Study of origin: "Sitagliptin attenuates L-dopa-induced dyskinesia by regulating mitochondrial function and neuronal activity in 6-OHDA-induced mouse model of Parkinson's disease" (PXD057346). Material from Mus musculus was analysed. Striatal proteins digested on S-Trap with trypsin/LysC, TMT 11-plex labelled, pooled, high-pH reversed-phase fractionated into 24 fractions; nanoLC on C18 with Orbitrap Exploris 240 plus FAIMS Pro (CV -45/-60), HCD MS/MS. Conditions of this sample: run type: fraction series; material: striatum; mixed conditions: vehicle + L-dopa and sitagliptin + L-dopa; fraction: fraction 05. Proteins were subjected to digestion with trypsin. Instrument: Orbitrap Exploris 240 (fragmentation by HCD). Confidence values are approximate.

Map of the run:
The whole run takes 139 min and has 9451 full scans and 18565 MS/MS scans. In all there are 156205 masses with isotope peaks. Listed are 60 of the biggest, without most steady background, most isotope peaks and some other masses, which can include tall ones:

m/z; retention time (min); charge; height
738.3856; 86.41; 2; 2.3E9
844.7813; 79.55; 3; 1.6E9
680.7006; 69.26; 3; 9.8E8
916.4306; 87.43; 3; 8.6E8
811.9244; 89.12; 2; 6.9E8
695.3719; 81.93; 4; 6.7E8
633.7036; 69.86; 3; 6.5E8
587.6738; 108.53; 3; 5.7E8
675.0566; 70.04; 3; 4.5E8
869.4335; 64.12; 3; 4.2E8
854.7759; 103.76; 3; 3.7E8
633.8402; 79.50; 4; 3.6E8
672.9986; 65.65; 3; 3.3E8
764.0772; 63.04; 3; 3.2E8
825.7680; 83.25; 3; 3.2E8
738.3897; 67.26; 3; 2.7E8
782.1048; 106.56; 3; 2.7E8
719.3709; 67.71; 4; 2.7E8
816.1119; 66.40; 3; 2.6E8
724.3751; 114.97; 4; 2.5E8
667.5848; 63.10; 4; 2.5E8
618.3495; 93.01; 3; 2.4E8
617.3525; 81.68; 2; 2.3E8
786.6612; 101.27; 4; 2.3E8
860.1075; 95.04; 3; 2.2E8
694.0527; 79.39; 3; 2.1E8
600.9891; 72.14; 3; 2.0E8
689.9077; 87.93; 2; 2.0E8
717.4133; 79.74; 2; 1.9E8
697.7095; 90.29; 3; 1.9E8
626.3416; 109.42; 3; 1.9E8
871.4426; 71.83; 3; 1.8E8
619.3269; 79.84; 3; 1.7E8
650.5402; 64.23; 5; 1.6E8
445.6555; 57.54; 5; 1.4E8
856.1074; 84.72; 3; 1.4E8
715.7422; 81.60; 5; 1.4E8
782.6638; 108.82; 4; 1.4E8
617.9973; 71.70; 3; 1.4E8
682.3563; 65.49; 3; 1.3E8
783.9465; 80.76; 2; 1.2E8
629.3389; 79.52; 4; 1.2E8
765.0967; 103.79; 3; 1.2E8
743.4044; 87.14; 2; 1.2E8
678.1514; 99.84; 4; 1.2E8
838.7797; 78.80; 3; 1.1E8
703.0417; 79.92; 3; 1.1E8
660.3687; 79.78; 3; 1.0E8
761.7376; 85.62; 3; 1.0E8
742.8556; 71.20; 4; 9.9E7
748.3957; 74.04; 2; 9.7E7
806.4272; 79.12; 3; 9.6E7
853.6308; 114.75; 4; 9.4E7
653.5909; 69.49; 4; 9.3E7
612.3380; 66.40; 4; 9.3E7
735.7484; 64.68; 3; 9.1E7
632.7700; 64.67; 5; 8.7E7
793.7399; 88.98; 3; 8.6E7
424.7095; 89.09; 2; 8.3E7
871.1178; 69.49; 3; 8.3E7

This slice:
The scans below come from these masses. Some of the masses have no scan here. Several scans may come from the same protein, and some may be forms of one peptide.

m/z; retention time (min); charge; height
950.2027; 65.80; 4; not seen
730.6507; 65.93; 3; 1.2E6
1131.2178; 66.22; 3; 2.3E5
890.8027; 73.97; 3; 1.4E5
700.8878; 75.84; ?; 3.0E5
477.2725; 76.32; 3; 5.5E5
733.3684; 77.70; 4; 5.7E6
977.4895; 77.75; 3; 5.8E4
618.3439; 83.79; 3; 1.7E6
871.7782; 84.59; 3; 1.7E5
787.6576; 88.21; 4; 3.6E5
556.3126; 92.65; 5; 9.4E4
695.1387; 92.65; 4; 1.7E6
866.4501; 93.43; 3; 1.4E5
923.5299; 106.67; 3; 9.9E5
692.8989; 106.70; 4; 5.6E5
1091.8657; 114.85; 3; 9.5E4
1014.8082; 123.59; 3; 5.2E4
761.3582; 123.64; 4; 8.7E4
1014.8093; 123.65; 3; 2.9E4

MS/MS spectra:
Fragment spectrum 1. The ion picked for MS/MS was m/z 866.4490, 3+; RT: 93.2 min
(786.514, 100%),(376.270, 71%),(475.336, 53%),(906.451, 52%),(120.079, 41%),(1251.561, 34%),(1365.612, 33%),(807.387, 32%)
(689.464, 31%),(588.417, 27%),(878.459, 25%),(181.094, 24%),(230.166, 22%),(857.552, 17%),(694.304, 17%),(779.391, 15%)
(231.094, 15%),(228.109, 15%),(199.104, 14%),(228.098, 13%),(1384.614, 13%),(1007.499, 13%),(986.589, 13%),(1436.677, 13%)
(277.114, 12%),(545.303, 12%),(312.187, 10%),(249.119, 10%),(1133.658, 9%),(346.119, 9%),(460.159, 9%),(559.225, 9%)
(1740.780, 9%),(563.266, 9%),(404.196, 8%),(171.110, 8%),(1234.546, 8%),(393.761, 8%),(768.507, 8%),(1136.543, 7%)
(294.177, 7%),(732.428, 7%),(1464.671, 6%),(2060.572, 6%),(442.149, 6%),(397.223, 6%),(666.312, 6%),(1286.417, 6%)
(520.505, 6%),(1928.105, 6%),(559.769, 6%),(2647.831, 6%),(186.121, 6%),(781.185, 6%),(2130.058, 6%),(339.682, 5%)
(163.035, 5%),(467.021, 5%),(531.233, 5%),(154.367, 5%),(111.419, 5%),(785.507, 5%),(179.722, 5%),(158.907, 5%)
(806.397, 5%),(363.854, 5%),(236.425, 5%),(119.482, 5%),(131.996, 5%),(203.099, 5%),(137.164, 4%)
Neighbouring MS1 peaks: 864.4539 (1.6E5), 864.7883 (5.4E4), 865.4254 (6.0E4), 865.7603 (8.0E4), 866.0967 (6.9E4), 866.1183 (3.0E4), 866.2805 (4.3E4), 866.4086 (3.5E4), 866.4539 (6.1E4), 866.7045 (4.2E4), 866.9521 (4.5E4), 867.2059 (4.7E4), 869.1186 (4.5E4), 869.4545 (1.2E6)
Assignments: 120.079 imm F, 171.110 int PT-CO, 181.094 int PT-H2O, 199.104 int PT, 203.099 int TE-CO, 230.166 tag ion, 231.094 int TE, 249.119 int FE-CO, 277.114 int FE, 294.177 int PTL-H2O, 312.187 int PTL, 346.119 int TED, 376.270 y1, 393.761 y5^2, 404.196 b6^2, 460.159 int TEDN, 475.336 y2, 559.769 b9-H2O^2, 563.266 b4, 588.417 y3, 666.312 a5, 689.464 y4, 694.304 b5, 768.507 y5-H2O, 779.391 a6, 786.514 y5, 807.387 b6, 857.552 y6, 878.459 a7, 906.451 b7, 986.589 y7, 1007.499 b8, 1133.658 y8, 1136.543 b9, 1234.546 b10-NH3, 1251.561 b10, 1365.612 b11, 1436.677 a12, 1464.671 b12, 1740.780 b14
Potential peptides:
- RFVC(cam)MLVTEDNVFEAPTLVK(tmt) (prob. 99%)
Source protein: CD166 antigen (Alcam, Q61490)

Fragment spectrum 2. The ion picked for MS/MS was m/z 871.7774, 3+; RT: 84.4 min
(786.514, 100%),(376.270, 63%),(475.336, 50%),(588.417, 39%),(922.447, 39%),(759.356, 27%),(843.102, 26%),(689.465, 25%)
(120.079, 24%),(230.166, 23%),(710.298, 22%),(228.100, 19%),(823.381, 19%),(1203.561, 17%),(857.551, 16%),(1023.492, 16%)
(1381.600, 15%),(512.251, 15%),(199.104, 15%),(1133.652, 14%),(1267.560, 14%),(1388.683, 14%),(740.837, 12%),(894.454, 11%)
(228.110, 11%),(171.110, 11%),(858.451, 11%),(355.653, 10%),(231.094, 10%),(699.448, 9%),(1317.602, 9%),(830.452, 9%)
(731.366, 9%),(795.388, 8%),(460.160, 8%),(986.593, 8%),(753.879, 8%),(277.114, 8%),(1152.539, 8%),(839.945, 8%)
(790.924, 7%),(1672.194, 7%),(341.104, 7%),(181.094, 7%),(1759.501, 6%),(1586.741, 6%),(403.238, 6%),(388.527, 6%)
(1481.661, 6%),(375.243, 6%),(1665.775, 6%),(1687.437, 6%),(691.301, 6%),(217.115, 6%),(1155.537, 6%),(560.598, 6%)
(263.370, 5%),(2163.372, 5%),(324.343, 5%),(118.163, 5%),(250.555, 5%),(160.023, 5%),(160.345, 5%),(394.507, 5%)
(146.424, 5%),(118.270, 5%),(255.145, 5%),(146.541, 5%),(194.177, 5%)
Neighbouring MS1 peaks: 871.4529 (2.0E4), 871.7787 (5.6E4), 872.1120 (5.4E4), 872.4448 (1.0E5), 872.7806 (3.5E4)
Compared with scan 1, this peptide measures about 15.99 Da heavier. Shared peaks include that scan's y1, y2, y3, y4, y5, y6, y7 and y8. Shifted by that mass: scan 1's b5 to 710.298, b6 to 823.381, b7 to 922.447, b8 to 1023.492, b9 to 1152.539.
Assignments: 120.079 imm F, 171.110 int PT-CO, 181.094 int PT-H2O, 199.104 int PT, 230.166 tag ion, 231.094 int TE, 277.114 int FE, 355.653 b5^2, 375.243 a3, 376.270 y1, 403.238 b3, 460.160 int TEDN, 475.336 y2, 512.251 b8^2, 588.417 y3, 689.465 y4, 691.301 b11^2, 710.298 b5, 740.837 b12^2, 786.514 y5, 795.388 a6, 823.381 b6, 857.551 y6, 858.451 b7-CH4SO, 894.454 a7, 922.447 b7, 986.593 y7, 1023.492 b8, 1133.652 y8, 1152.539 b9, 1203.561 b10-CH4SO, 1267.560 b10, 1317.602 b11-CH4SO, 1381.600 b11
Potential peptides:
- RFVC(cam)M(ox)LVTEDNVFEAPTLVK(tmt) (prob. 99%)
Source protein: CD166 antigen (Alcam, Q61490)

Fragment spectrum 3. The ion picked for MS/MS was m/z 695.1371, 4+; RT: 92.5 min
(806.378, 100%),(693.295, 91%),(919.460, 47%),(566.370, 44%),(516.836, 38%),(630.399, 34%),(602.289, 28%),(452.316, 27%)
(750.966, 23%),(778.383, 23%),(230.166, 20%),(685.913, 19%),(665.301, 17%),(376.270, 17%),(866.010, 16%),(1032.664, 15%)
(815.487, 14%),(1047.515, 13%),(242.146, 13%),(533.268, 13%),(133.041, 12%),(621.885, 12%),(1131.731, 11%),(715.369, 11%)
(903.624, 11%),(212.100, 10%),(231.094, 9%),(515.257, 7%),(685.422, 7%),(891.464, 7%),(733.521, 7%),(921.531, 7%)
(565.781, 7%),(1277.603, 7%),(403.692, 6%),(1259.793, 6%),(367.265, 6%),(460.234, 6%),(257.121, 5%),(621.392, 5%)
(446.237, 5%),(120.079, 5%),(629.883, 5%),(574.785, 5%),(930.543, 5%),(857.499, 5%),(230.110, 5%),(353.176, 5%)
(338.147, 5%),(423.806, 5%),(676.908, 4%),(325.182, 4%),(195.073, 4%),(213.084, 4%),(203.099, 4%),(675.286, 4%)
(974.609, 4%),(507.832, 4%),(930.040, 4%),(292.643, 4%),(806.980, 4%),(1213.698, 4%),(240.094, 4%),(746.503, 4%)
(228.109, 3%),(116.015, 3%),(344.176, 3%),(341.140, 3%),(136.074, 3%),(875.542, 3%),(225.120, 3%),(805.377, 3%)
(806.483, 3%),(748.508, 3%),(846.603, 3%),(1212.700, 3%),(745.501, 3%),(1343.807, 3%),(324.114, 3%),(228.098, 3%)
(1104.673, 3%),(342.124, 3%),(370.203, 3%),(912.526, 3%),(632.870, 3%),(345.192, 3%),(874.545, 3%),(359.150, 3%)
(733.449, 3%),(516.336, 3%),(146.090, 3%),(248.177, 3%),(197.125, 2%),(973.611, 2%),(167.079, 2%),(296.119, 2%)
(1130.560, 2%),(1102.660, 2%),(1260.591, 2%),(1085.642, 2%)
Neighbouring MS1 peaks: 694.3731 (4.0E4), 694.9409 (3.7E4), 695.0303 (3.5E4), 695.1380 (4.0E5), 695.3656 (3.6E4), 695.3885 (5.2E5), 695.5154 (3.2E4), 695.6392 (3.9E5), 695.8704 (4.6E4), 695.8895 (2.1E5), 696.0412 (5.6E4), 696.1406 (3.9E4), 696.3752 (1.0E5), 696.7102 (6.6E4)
Assignments: 133.041 imm C(cam), 203.099 int TE-CO, 212.100 int QT-H2O, 213.084 int TE-H2O, 230.110 int QT, 230.166 tag ion, 231.094 int TE, 242.146 int LQ, 257.121 int QQ, 341.140 int QTE-H2O, 344.176 int TEL, 345.192 b1, 359.150 int QTE, 367.265 y2^2, 370.203 int LQQ, 376.270 y1, 423.806 y3^2, 446.237 b2, 452.316 y4^2, 507.832 y5-H2O^2, 515.257 b3-H2O, 516.836 y5^2, 533.268 b3, 566.370 y6^2, 621.392 y7-H2O^2, 621.885 y7-NH3^2, 630.399 y7^2, 665.301 a4, 675.286 b4-H2O, 685.422 y8-H2O^2, 685.913 y8-NH3^2, 693.295 b4, 733.521 y2, 750.966 y9^2, 778.383 a5, 806.378 b5, 806.483 y10-H2O^2, 806.980 y10-NH3^2, 815.487 y10^2, 846.603 y3, 857.499 y11-NH3^2, 866.010 y11^2, 891.464 a6, 903.624 y4, 919.460 b6, 921.531 y12-NH3^2, 930.040 y12^2, 930.543 y12^2 isotope, 1032.664 y5, 1047.515 b7, 1130.560 b8-H2O, 1131.731 y6, 1259.793 y7, 1277.603 b9
Potential peptides:
- (tmt)-DTSC(cam)LLQTELQQVEGLK(tmt)K(tmt) (prob. 99%)
Source protein: RUN and FYVE domain-containing protein 1 (Rufy1, Q8BIJ7)

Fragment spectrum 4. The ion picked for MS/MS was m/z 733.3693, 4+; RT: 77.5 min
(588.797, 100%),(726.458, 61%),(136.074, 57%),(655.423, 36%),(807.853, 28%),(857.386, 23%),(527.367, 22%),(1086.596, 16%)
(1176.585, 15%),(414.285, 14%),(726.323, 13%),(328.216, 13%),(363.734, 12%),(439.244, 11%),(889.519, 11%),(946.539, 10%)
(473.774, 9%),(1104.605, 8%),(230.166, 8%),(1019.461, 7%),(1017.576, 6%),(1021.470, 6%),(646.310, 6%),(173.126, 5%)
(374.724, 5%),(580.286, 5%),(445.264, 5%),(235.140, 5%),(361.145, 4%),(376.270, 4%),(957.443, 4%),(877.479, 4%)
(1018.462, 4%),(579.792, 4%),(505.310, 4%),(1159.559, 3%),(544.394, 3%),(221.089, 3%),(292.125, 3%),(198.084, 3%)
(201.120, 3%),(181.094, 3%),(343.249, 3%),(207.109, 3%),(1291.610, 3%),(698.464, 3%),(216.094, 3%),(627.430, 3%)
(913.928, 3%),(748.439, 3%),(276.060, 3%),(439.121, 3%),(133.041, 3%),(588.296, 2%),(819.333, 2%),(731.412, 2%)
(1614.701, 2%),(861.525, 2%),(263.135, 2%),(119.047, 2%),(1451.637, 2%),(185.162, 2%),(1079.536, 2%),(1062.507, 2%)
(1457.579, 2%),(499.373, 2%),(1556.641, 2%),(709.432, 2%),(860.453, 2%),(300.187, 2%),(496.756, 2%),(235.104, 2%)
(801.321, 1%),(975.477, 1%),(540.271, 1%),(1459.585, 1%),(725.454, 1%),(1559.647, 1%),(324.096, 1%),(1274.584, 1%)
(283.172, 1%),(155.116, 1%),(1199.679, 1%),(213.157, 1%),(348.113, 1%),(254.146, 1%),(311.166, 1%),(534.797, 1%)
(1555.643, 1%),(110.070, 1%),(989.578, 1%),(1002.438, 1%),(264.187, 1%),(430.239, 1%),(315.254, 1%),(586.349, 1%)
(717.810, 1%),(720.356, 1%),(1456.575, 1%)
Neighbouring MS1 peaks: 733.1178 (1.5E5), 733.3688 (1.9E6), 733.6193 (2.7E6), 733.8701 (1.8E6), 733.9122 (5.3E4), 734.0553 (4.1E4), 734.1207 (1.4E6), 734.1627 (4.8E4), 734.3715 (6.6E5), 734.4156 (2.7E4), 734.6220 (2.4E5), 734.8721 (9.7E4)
Assignments: 133.041 imm C(cam), 136.074 imm Y, 173.126 int SI-CO, 185.162 int IV-CO, 198.084 int GAS-H2O, 201.120 int SI, 207.109 int AY-CO, 213.157 int IV, 216.094 int GAS, 221.089 int YG, 230.166 tag ion, 235.104 int AY, 235.140 int VY-CO, 263.135 int VY, 276.060 int C(cam)D, 292.125 int AYG, 300.187 int SIV, 315.254 a1, 324.096 int YC(cam), 343.249 b1, 374.724 y4^2, 376.270 y1, 414.285 b2, 430.239 y5-H2O^2, 439.121 int YC(cam)D, 439.244 y5^2, 496.756 y6^2, 499.373 a3, 505.310 y2, 527.367 b3, 540.271 y7^2, 579.792 y8-H2O^2, 580.286 y8-NH3^2, 588.797 y8^2, 627.430 a4, 646.310 y9^2, 655.423 b4, 698.464 a5, 709.432 b5-NH3, 717.810 y10-NH3^2, 726.323 y10^2, 726.458 b5, 731.412 y4-NH3, 748.439 y4, 807.853 y11^2, 857.386 y12^2, 860.453 y5-NH3, 861.525 a6, 877.479 y5, 889.519 b6, 913.928 y13^2, 946.539 b7, 957.443 y14^2, 975.477 y6-NH3, 989.578 a8, 1017.576 b8, 1021.470 y16^2, 1062.507 y7-NH3, 1079.536 y7, 1086.596 b9-H2O, 1104.605 b9, 1159.559 y8-NH3, 1176.585 y8, 1199.679 b10-H2O, 1274.584 y9-NH3, 1291.610 y9, 1451.637 y10, 1614.701 y11
Potential peptides:
- (tmt)-LAIQAYGASIVYC(cam)DPSDESREK(tmt) (prob. 99%)
Source protein: Serine racemase (Srr, Q9QZX7)

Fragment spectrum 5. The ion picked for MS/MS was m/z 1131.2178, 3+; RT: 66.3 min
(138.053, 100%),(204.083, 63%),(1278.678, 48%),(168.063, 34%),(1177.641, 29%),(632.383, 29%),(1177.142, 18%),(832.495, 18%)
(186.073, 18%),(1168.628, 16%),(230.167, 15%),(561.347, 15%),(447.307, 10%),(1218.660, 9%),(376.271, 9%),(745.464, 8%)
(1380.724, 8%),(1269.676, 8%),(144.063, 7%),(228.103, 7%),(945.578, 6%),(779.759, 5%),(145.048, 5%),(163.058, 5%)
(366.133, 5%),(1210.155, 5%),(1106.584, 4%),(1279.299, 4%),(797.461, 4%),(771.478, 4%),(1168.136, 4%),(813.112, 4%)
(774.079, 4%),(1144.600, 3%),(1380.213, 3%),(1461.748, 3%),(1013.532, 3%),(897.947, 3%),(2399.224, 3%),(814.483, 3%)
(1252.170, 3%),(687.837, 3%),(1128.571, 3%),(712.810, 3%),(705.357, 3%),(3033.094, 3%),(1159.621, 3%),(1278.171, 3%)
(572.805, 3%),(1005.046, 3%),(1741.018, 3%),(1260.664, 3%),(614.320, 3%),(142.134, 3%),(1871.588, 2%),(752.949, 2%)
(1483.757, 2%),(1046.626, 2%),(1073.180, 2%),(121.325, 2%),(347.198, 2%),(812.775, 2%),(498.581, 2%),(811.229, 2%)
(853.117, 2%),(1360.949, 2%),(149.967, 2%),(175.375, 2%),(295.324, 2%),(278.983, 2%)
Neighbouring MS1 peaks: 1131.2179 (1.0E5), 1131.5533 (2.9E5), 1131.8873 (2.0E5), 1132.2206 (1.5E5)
Assignments: 138.053 HexNAc fragment, 144.063 HexNAc fragment, 168.063 HexNAc-2H2O, 186.073 HexNAc-H2O, 204.083 HexNAc, 230.167 tag ion, 366.133 HexHexNAc, 376.271 y1, 447.307 y2, 561.347 y3, 572.805 b8^2, 632.383 y4, 745.464 y5, 797.461 b5-NH3, 814.483 b5, 832.495 y6, 945.578 y7, 1005.046 y16^2, 1013.532 b7-NH3, 1046.626 y8, 1144.600 b8, 1177.142 Y0^2, 1177.641 Y0^2 isotope, 1278.678 Y1^2, 1380.213 Y2^2, 1380.724 Y2^2 isotope
Potential peptides:
- (tmt)-DRLSLSENYTLSIANAK(tmt) with an N-glycan of about 1038 Da, composition not settled (prob. 90%)
Source protein: CD166 antigen (Alcam, Q61490)

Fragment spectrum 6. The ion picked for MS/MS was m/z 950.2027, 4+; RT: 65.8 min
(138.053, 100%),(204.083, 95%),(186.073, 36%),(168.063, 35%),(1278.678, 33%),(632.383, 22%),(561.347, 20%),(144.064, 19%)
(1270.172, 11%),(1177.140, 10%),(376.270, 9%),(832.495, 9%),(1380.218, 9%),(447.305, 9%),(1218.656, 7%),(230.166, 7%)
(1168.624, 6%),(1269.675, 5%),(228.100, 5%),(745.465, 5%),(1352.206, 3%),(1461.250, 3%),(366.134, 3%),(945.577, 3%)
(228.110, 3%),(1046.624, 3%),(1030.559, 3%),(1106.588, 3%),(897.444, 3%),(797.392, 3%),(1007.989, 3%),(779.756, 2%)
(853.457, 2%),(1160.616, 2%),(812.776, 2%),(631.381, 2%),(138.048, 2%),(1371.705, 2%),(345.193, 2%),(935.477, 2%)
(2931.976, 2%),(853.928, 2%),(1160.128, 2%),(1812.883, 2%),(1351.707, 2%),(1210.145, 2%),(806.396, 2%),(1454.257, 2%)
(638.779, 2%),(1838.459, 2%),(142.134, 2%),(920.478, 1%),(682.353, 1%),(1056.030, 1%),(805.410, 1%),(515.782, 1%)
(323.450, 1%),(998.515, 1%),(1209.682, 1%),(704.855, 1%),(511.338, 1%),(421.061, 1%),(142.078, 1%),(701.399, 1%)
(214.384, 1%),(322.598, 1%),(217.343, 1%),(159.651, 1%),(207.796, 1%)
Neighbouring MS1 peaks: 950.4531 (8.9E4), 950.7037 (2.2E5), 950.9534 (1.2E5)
Assignments: 138.053 HexNAc fragment, 144.064 HexNAc fragment, 168.063 HexNAc-2H2O, 186.073 HexNAc-H2O, 204.083 HexNAc, 230.166 tag ion, 345.193 b1, 366.134 HexHexNAc, 376.270 y1, 447.305 y2, 515.782 b7^2, 561.347 y3, 632.383 y4, 704.855 b10^2, 745.465 y5, 832.495 y6, 920.478 Y2^3, 945.577 y7, 1030.559 b7, 1046.624 y8, 1177.140 Y0^2, 1209.682 y9, 1278.678 Y1^2, 1351.707 Y1+Fuc^2, 1352.206 Y1+Fuc^2 isotope, 1380.218 Y2^2, 1461.250 Y3^2
Potential peptides:
- (tmt)-DRLSLSENYTLSIANAK(tmt) plus an N-glycan near 1444 Da; its composition is open (prob. 90%)
Source protein: CD166 antigen (Alcam, Q61490)

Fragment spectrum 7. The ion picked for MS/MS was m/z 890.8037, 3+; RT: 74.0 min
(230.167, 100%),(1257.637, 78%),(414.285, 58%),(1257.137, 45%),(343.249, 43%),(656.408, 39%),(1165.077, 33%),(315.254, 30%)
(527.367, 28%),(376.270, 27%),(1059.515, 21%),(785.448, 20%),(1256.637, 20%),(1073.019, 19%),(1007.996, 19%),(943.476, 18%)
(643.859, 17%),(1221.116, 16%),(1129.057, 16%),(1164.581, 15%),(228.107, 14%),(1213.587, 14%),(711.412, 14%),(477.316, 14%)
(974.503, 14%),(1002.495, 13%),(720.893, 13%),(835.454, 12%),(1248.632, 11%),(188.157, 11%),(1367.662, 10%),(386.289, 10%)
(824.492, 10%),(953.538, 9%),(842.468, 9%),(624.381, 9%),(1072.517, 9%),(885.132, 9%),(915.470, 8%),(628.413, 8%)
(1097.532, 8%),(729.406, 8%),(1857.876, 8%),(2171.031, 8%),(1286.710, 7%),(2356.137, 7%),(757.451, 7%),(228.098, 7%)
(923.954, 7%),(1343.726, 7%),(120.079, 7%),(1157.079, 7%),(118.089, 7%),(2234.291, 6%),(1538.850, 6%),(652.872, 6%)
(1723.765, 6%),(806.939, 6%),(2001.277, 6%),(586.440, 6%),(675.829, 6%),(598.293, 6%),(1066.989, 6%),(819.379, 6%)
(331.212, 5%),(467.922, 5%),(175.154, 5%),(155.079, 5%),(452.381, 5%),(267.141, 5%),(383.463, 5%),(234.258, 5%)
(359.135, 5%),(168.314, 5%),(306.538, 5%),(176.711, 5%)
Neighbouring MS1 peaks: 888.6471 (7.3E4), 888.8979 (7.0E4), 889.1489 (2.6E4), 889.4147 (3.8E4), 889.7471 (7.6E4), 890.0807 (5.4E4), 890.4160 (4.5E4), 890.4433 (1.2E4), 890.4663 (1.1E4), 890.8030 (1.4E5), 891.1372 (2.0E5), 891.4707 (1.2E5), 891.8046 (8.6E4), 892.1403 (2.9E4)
Assignments: 120.079 imm F, 155.079 int GP, 230.167 tag ion, 315.254 a1, 343.249 b1, 376.270 y1, 386.289 a2, 414.285 b2, 477.316 y2, 527.367 b3, 624.381 y3, 628.413 a4, 643.859 y9-NH3^2, 656.408 b4, 711.412 y4, 720.893 y11-NH3^2, 729.406 y11^2, 757.451 a5, 785.448 b5, 824.492 y5, 842.468 b6, 885.132 precursor-NH3^3, 923.954 b16^2, 943.476 y16^2, 953.538 y6, 974.503 a7, 1002.495 b7, 1007.996 y17^2, 1059.515 b8, 1072.517 y18^2, 1073.019 y18^2 isotope, 1129.057 y19^2, 1164.581 y20^2, 1165.077 y20^2 isotope, 1213.587 b10, 1286.710 y9-NH3, 1343.726 y10-NH3, 1367.662 b12
Potential peptides:
- (tmt)-LALEEGC(cam)GPGPGPPRELSFTK(tmt) (prob. 99%)
Source protein: E3 ubiquitin-protein ligase TRIM47 (Trim47, Q8C0E3)

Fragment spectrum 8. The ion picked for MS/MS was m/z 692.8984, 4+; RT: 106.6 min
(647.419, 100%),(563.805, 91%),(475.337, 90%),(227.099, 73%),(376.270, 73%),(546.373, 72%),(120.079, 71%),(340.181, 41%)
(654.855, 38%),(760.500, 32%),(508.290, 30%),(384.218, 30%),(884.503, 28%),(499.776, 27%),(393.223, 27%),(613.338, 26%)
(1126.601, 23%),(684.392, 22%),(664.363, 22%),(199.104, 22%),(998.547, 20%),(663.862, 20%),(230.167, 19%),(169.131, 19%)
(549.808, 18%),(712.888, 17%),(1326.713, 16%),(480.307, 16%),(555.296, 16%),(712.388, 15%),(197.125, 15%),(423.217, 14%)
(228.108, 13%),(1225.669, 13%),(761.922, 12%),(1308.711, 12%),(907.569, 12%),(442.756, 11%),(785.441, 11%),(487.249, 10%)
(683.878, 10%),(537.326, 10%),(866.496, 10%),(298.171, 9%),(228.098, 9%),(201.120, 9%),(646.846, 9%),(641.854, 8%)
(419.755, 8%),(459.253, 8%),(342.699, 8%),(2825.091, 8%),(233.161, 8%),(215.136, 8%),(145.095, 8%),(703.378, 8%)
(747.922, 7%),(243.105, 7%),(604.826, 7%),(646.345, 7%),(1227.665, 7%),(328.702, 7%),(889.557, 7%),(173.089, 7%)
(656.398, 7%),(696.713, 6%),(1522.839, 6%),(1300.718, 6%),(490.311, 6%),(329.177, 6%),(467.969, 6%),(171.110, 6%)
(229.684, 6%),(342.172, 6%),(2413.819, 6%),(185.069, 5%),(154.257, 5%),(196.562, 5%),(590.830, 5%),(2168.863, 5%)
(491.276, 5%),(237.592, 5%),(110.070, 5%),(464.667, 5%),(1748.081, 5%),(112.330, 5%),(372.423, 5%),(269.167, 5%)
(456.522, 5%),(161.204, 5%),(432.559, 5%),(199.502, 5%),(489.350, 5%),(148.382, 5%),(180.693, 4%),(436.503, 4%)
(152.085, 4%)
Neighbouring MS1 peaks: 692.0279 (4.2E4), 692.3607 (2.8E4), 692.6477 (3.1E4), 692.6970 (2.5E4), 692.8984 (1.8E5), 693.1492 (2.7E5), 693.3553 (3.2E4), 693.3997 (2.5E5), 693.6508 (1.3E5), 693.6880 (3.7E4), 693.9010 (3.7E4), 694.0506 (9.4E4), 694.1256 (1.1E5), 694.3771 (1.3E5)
Assignments: 110.070 imm H, 120.079 imm F, 145.095 int TA-CO, 169.131 int PV-CO, 171.110 int AV, 173.089 int TA, 197.125 int PV, 199.104 int TP, 201.120 int TV, 215.136 int LT, 227.099 int PE, 230.167 tag ion, 243.105 int NQ, 269.167 b3^2, 298.171 int VTP, 329.177 int QVT, 340.181 int PEL, 342.172 int VNQ, 342.699 b4^2, 376.270 y1, 384.218 b5-H2O^2, 393.223 b5^2, 423.217 int PVPE, 442.756 b6^2, 475.337 y2, 480.307 b2, 487.249 int PELF, 499.776 b7^2, 537.326 b3, 546.373 y3, 555.296 b8-NH3^2, 563.805 b8^2, 604.826 b9-NH3^2, 613.338 b9^2, 647.419 y4, 654.855 b10-H2O^2, 656.398 a4, 663.862 b10^2, 664.363 b10^2 isotope, 684.392 b4, 703.378 b11-H2O^2, 712.388 b11^2, 712.888 b11^2 isotope, 760.500 y5, 761.922 b12^2, 785.441 b5, 866.496 b6-H2O, 884.503 b6, 889.557 y6-H2O, 907.569 y6, 998.547 b7, 1126.601 b8, 1225.669 b9, 1308.711 b10-H2O, 1326.713 b10, 1522.839 b12
Potential peptides:
- (tmt)-IHGFTVNQVTPVPELFLTAVK(tmt) (prob. 99%)
Source protein: Presequence protease, mitochondrial (Pitrm1, Q8K411)

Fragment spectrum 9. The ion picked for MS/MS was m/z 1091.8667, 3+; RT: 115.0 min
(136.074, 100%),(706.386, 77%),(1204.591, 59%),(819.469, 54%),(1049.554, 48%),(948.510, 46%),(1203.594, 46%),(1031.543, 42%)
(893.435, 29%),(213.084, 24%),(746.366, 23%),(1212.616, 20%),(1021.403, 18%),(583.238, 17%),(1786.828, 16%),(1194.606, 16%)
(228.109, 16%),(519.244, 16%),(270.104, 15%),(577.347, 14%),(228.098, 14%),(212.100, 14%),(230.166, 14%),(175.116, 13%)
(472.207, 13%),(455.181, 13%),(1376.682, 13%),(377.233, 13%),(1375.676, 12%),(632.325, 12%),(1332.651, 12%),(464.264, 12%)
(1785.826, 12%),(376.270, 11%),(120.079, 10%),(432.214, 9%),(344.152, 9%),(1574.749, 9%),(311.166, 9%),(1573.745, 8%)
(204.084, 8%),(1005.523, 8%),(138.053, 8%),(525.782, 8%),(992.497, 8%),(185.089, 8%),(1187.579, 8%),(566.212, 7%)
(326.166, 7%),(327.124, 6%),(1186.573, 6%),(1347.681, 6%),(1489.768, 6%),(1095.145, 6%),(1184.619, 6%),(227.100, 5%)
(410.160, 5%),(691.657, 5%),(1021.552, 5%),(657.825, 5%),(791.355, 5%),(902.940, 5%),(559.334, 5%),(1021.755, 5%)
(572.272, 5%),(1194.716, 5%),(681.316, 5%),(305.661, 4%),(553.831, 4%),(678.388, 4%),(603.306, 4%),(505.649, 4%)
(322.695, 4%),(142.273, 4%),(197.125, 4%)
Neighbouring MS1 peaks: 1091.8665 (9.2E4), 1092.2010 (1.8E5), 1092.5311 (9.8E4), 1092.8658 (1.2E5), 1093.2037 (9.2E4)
Assignments: 120.079 imm F, 136.074 imm Y, 175.116 y1, 185.089 int PD-CO, 212.100 int PN, 213.084 int PD, 230.166 tag ion, 270.104 int PDG, 311.166 int PNV, 326.166 int LPD, 327.124 int PDGG, 377.233 b1, 432.214 y4, 455.181 int PDGGQ, 464.264 b2, 519.244 y5, 559.334 b3-H2O, 572.272 int PNVFN, 577.347 b3, 583.238 int PDGGQQ, 632.325 y6, 678.388 a4, 706.386 b4, 746.366 y7, 819.469 b5, 893.435 y8, 948.510 b6, 992.497 y9, 1031.543 b7-H2O, 1049.554 b7, 1184.619 a8, 1186.573 y11-NH3, 1187.579 y11-NH3 isotope, 1194.606 b8-H2O, 1203.594 y11, 1204.591 y11 isotope, 1212.616 b8, 1347.681 a9, 1375.676 b9, 1376.682 b9 isotope, 1573.745 y15, 1574.749 y15 isotope, 1785.826 y17, 1786.828 y17 isotope
Potential peptides:
- (tmt)-FSIEIETYYLPDGGQQPNVFNLSGAER (prob. 99%)
Source protein: Membrane-associated phosphatidylinositol transfer protein 1 (Pitpnm1, O35954)

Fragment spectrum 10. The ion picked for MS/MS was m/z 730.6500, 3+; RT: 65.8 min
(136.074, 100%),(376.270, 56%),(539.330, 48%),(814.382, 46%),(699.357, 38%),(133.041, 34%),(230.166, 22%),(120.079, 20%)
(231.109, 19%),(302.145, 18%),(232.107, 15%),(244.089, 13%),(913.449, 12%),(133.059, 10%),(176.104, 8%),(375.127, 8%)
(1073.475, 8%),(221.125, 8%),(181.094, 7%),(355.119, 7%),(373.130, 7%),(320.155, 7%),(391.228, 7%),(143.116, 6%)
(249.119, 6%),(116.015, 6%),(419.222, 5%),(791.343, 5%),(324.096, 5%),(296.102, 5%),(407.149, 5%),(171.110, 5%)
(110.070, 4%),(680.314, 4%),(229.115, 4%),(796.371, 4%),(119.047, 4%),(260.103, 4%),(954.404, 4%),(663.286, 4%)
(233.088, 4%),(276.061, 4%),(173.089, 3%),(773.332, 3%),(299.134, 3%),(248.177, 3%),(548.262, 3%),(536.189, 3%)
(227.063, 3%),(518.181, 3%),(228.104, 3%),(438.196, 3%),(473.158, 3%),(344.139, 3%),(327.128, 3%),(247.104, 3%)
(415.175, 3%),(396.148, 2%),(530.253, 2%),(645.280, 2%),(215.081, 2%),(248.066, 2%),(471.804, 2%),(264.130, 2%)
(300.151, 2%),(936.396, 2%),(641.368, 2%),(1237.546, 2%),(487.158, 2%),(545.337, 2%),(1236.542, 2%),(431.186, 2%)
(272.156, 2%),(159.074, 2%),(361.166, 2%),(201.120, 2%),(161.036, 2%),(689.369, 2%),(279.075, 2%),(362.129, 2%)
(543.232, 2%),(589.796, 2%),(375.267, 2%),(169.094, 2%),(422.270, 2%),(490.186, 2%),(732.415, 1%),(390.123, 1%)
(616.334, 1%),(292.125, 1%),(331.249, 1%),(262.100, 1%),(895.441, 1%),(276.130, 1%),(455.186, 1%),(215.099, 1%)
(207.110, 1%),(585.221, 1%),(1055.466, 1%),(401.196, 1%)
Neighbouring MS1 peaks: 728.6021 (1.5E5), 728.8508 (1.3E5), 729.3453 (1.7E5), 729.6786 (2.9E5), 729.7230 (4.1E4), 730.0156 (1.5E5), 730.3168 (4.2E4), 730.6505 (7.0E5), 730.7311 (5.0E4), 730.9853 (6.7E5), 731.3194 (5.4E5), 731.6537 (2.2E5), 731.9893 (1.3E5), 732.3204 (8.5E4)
Assignments: 120.079 imm F, 133.041 imm C(cam), 136.074 imm Y, 143.116 int AV-CO, 171.110 int AV, 173.089 int TA, 201.120 int VE-CO, 215.099 int VD, 221.125 a2, 229.115 int VE, 230.166 tag ion, 231.109 b2-H2O, 232.107 int C(cam)V-CO, 244.089 int DQ, 248.066 int DC(cam)-CO, 249.119 b2, 260.103 int C(cam)V, 264.130 int QY-CO, 272.156 int TAV, 276.061 int DC(cam), 292.125 int QY, 296.102 int YC(cam)-CO, 299.134 int YY-CO, 300.151 int AVE, 302.145 b3-H2O, 320.155 b3, 324.096 int YC(cam), 327.128 int YY, 344.139 int VED, 355.119 int EDQ-H2O, 373.130 int EDQ, 375.127 int C(cam)VD, 376.270 y1, 391.228 a4, 401.196 int TAVE, 407.149 int DQY, 415.175 int AVED, 419.222 b4, 455.186 int QYY, 487.158 int YYC(cam), 530.253 b5-H2O, 536.189 int EDQY, 539.330 y2, 548.262 b5, 645.280 b6-H2O, 663.286 b6, 699.357 y3, 773.332 b7-H2O, 791.343 b7, 796.371 y4-H2O, 814.382 y4, 895.441 y5-H2O, 913.449 y5, 936.396 b8-H2O, 954.404 b8, 1055.466 y6-H2O, 1073.475 y6, 1236.542 y7, 1237.546 y7 isotope
Potential peptides:
- FTAVEDQYYC(cam)VDC(cam)YK(tmt) (prob. 99%)
Source protein: Four and a half LIM domains protein 1 (Fhl1, P97447)

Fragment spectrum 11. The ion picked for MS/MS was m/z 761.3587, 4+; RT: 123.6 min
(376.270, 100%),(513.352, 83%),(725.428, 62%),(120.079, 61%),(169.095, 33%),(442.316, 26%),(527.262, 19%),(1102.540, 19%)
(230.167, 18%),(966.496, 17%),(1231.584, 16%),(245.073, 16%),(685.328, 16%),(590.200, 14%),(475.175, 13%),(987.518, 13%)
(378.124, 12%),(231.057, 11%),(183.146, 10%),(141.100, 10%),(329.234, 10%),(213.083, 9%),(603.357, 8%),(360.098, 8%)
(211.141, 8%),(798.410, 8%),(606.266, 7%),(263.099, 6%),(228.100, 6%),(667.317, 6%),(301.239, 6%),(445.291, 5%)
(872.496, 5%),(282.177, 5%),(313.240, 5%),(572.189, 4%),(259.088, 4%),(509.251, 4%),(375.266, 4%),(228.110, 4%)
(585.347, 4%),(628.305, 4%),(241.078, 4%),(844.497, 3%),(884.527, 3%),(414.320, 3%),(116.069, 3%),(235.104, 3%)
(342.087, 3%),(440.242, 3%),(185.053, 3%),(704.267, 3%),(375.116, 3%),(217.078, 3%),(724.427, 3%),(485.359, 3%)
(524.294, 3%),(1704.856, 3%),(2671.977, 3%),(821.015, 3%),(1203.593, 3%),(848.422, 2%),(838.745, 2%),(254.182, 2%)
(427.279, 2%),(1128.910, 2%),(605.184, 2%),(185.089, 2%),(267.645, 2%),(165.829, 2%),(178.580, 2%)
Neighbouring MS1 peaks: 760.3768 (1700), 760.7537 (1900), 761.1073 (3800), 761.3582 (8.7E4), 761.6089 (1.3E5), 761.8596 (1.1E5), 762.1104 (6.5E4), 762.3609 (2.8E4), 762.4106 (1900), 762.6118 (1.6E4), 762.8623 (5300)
Assignments: 120.079 imm F, 141.100 int AP-CO, 169.095 int AP, 183.146 int PL-CO, 185.089 int PD-CO, 211.141 int PL, 213.083 int PD, 217.078 int DE-CO, 230.167 tag ion, 231.057 int DD, 235.104 int DF-CO, 241.078 int EE-H2O, 245.073 int DE, 259.088 int EE, 263.099 int DF, 282.177 int LAP, 301.239 a1, 329.234 b1, 342.087 int DDE-H2O, 360.098 int DDE, 376.270 y1, 378.124 int DFD, 414.320 a2, 440.242 int PAIGT, 442.316 b2, 475.175 int PDFD, 485.359 a3, 509.251 y2-H2O, 513.352 b3, 527.262 y2, 590.200 int PDFDD, 628.305 y3, 667.317 y4-H2O, 685.328 y4, 725.428 b5, 798.410 y5, 844.497 a6, 872.496 b6, 966.496 y7, 987.518 b7, 1102.540 b8, 1203.593 a9, 1231.584 b9
Potential peptides:
- (tmt)-VLAPDFDDEFDDEEPLPAIGTC(triox)K(tmt) (prob. 90%)
Source protein: Formin-binding protein 1 (Fnbp1, Q80TY0)

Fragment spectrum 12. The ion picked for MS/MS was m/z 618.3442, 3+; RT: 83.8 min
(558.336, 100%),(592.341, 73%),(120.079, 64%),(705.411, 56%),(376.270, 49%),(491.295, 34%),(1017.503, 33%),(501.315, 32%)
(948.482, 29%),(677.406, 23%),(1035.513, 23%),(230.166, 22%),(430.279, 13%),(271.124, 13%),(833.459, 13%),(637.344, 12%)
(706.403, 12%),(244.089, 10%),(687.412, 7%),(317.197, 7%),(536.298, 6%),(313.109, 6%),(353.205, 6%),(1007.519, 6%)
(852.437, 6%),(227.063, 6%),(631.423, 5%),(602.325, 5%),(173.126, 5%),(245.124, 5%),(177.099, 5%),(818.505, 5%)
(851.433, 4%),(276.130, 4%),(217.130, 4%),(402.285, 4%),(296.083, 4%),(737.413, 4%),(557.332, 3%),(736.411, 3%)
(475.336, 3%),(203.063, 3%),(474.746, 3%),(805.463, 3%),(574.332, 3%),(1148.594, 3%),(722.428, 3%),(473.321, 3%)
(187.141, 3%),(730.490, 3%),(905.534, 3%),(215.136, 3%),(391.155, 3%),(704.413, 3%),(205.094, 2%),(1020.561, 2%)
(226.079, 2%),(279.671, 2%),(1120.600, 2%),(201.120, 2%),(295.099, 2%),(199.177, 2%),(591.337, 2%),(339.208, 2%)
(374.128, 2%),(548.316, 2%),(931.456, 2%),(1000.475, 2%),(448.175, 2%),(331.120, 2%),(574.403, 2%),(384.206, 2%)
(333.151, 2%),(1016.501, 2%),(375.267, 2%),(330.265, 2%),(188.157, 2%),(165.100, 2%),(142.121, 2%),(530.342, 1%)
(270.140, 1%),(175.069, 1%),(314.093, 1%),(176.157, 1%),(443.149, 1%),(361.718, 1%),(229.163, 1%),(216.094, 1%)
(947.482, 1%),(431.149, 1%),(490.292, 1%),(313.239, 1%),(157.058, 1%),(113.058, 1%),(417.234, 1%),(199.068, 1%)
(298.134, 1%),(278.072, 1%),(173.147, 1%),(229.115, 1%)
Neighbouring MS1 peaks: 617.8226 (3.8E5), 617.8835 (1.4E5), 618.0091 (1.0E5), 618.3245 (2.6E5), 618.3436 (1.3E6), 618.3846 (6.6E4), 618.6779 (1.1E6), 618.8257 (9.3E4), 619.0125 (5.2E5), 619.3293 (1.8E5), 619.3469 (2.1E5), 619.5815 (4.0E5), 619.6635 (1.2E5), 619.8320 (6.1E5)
Assignments: 120.079 imm F, 173.126 int SI-CO, 175.069 int DS-CO, 177.099 int GF-CO, 187.141 int LT-CO, 201.120 int SI, 203.063 int DS, 205.094 int GF, 215.136 int LT, 216.094 int QD-CO, 230.166 tag ion, 244.089 int QD, 276.130 int FQ, 313.109 int QDS-H2O, 317.197 b1, 331.120 int QDS, 333.151 int GFQ, 376.270 y1, 391.155 int FQD, 402.285 a2, 430.279 b2, 448.175 int GFQD, 473.321 a3, 491.295 y2, 501.315 b3, 530.342 a4, 558.336 b4, 574.332 y3-H2O, 592.341 y3, 687.412 y4-H2O, 805.463 a6, 818.505 y5, 833.459 b6, 905.534 y6, 931.456 b7-NH3, 948.482 b7, 1007.519 a8, 1017.503 b8-H2O, 1020.561 y7, 1035.513 b8, 1120.600 a9, 1148.594 b9
Potential peptides:
- (tmt)-SLAGFQDSILTDK(tmt) (prob. 99%)
Source protein: Conserved oligomeric Golgi complex subunit 7 (Cog7, Q3UM29)

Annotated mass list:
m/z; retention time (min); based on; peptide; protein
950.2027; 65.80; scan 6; (tmt)-DRLSLSENYTLSIANAK(tmt) with an N-glycan of about 1444 Da, composition not settled; Alcam
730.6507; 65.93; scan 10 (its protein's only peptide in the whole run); FTAVEDQYYC(cam)VDC(cam)YK(tmt); Fhl1 (rests on one peptide)
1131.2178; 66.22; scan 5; (tmt)-DRLSLSENYTLSIANAK(tmt) carrying about 1038 Da of N-glycan of unsettled composition; Alcam
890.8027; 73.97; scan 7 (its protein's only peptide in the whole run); (tmt)-LALEEGC(cam)GPGPGPPRELSFTK(tmt); Trim47 (rests on one peptide)
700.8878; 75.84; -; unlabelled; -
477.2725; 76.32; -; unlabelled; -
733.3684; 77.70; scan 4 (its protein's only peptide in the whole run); (tmt)-LAIQAYGASIVYC(cam)DPSDESREK(tmt); Srr (rests on one peptide)
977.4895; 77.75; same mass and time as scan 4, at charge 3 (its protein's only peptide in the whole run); (tmt)-LAIQAYGASIVYC(cam)DPSDESREK(tmt); Srr (rests on one peptide)
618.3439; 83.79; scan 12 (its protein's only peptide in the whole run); (tmt)-SLAGFQDSILTDK(tmt); Cog7 (rests on one peptide)
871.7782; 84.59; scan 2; RFVC(cam)M(ox)LVTEDNVFEAPTLVK(tmt); Alcam
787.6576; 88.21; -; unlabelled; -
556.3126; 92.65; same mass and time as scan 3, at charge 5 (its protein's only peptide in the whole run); (tmt)-DTSC(cam)LLQTELQQVEGLK(tmt)K(tmt); Rufy1 (rests on one peptide)
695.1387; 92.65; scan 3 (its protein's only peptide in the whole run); (tmt)-DTSC(cam)LLQTELQQVEGLK(tmt)K(tmt); Rufy1 (rests on one peptide)
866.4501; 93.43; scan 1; RFVC(cam)MLVTEDNVFEAPTLVK(tmt); Alcam
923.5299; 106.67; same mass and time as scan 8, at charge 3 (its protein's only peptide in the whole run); (tmt)-IHGFTVNQVTPVPELFLTAVK(tmt); Pitrm1 (rests on one peptide)
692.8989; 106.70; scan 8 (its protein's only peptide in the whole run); (tmt)-IHGFTVNQVTPVPELFLTAVK(tmt); Pitrm1 (rests on one peptide)
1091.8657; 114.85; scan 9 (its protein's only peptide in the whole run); (tmt)-FSIEIETYYLPDGGQQPNVFNLSGAER; Pitpnm1 (rests on one peptide)
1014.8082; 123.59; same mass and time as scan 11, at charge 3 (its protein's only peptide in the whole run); (tmt)-VLAPDFDDEFDDEEPLPAIGTC(triox)K(tmt); Fnbp1 (rests on one peptide)
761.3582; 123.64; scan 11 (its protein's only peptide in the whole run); (tmt)-VLAPDFDDEFDDEEPLPAIGTC(triox)K(tmt); Fnbp1 (rests on one peptide)
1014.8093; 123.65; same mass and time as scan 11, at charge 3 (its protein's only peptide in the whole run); (tmt)-VLAPDFDDEFDDEEPLPAIGTC(triox)K(tmt); Fnbp1 (rests on one peptide)

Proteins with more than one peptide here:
- Scans 1, 2, 5 and 6: 2 peptides of CD166 antigen (Alcam, Q61490). These scans cover residues 88-104 and 110-129 of its 583 residues.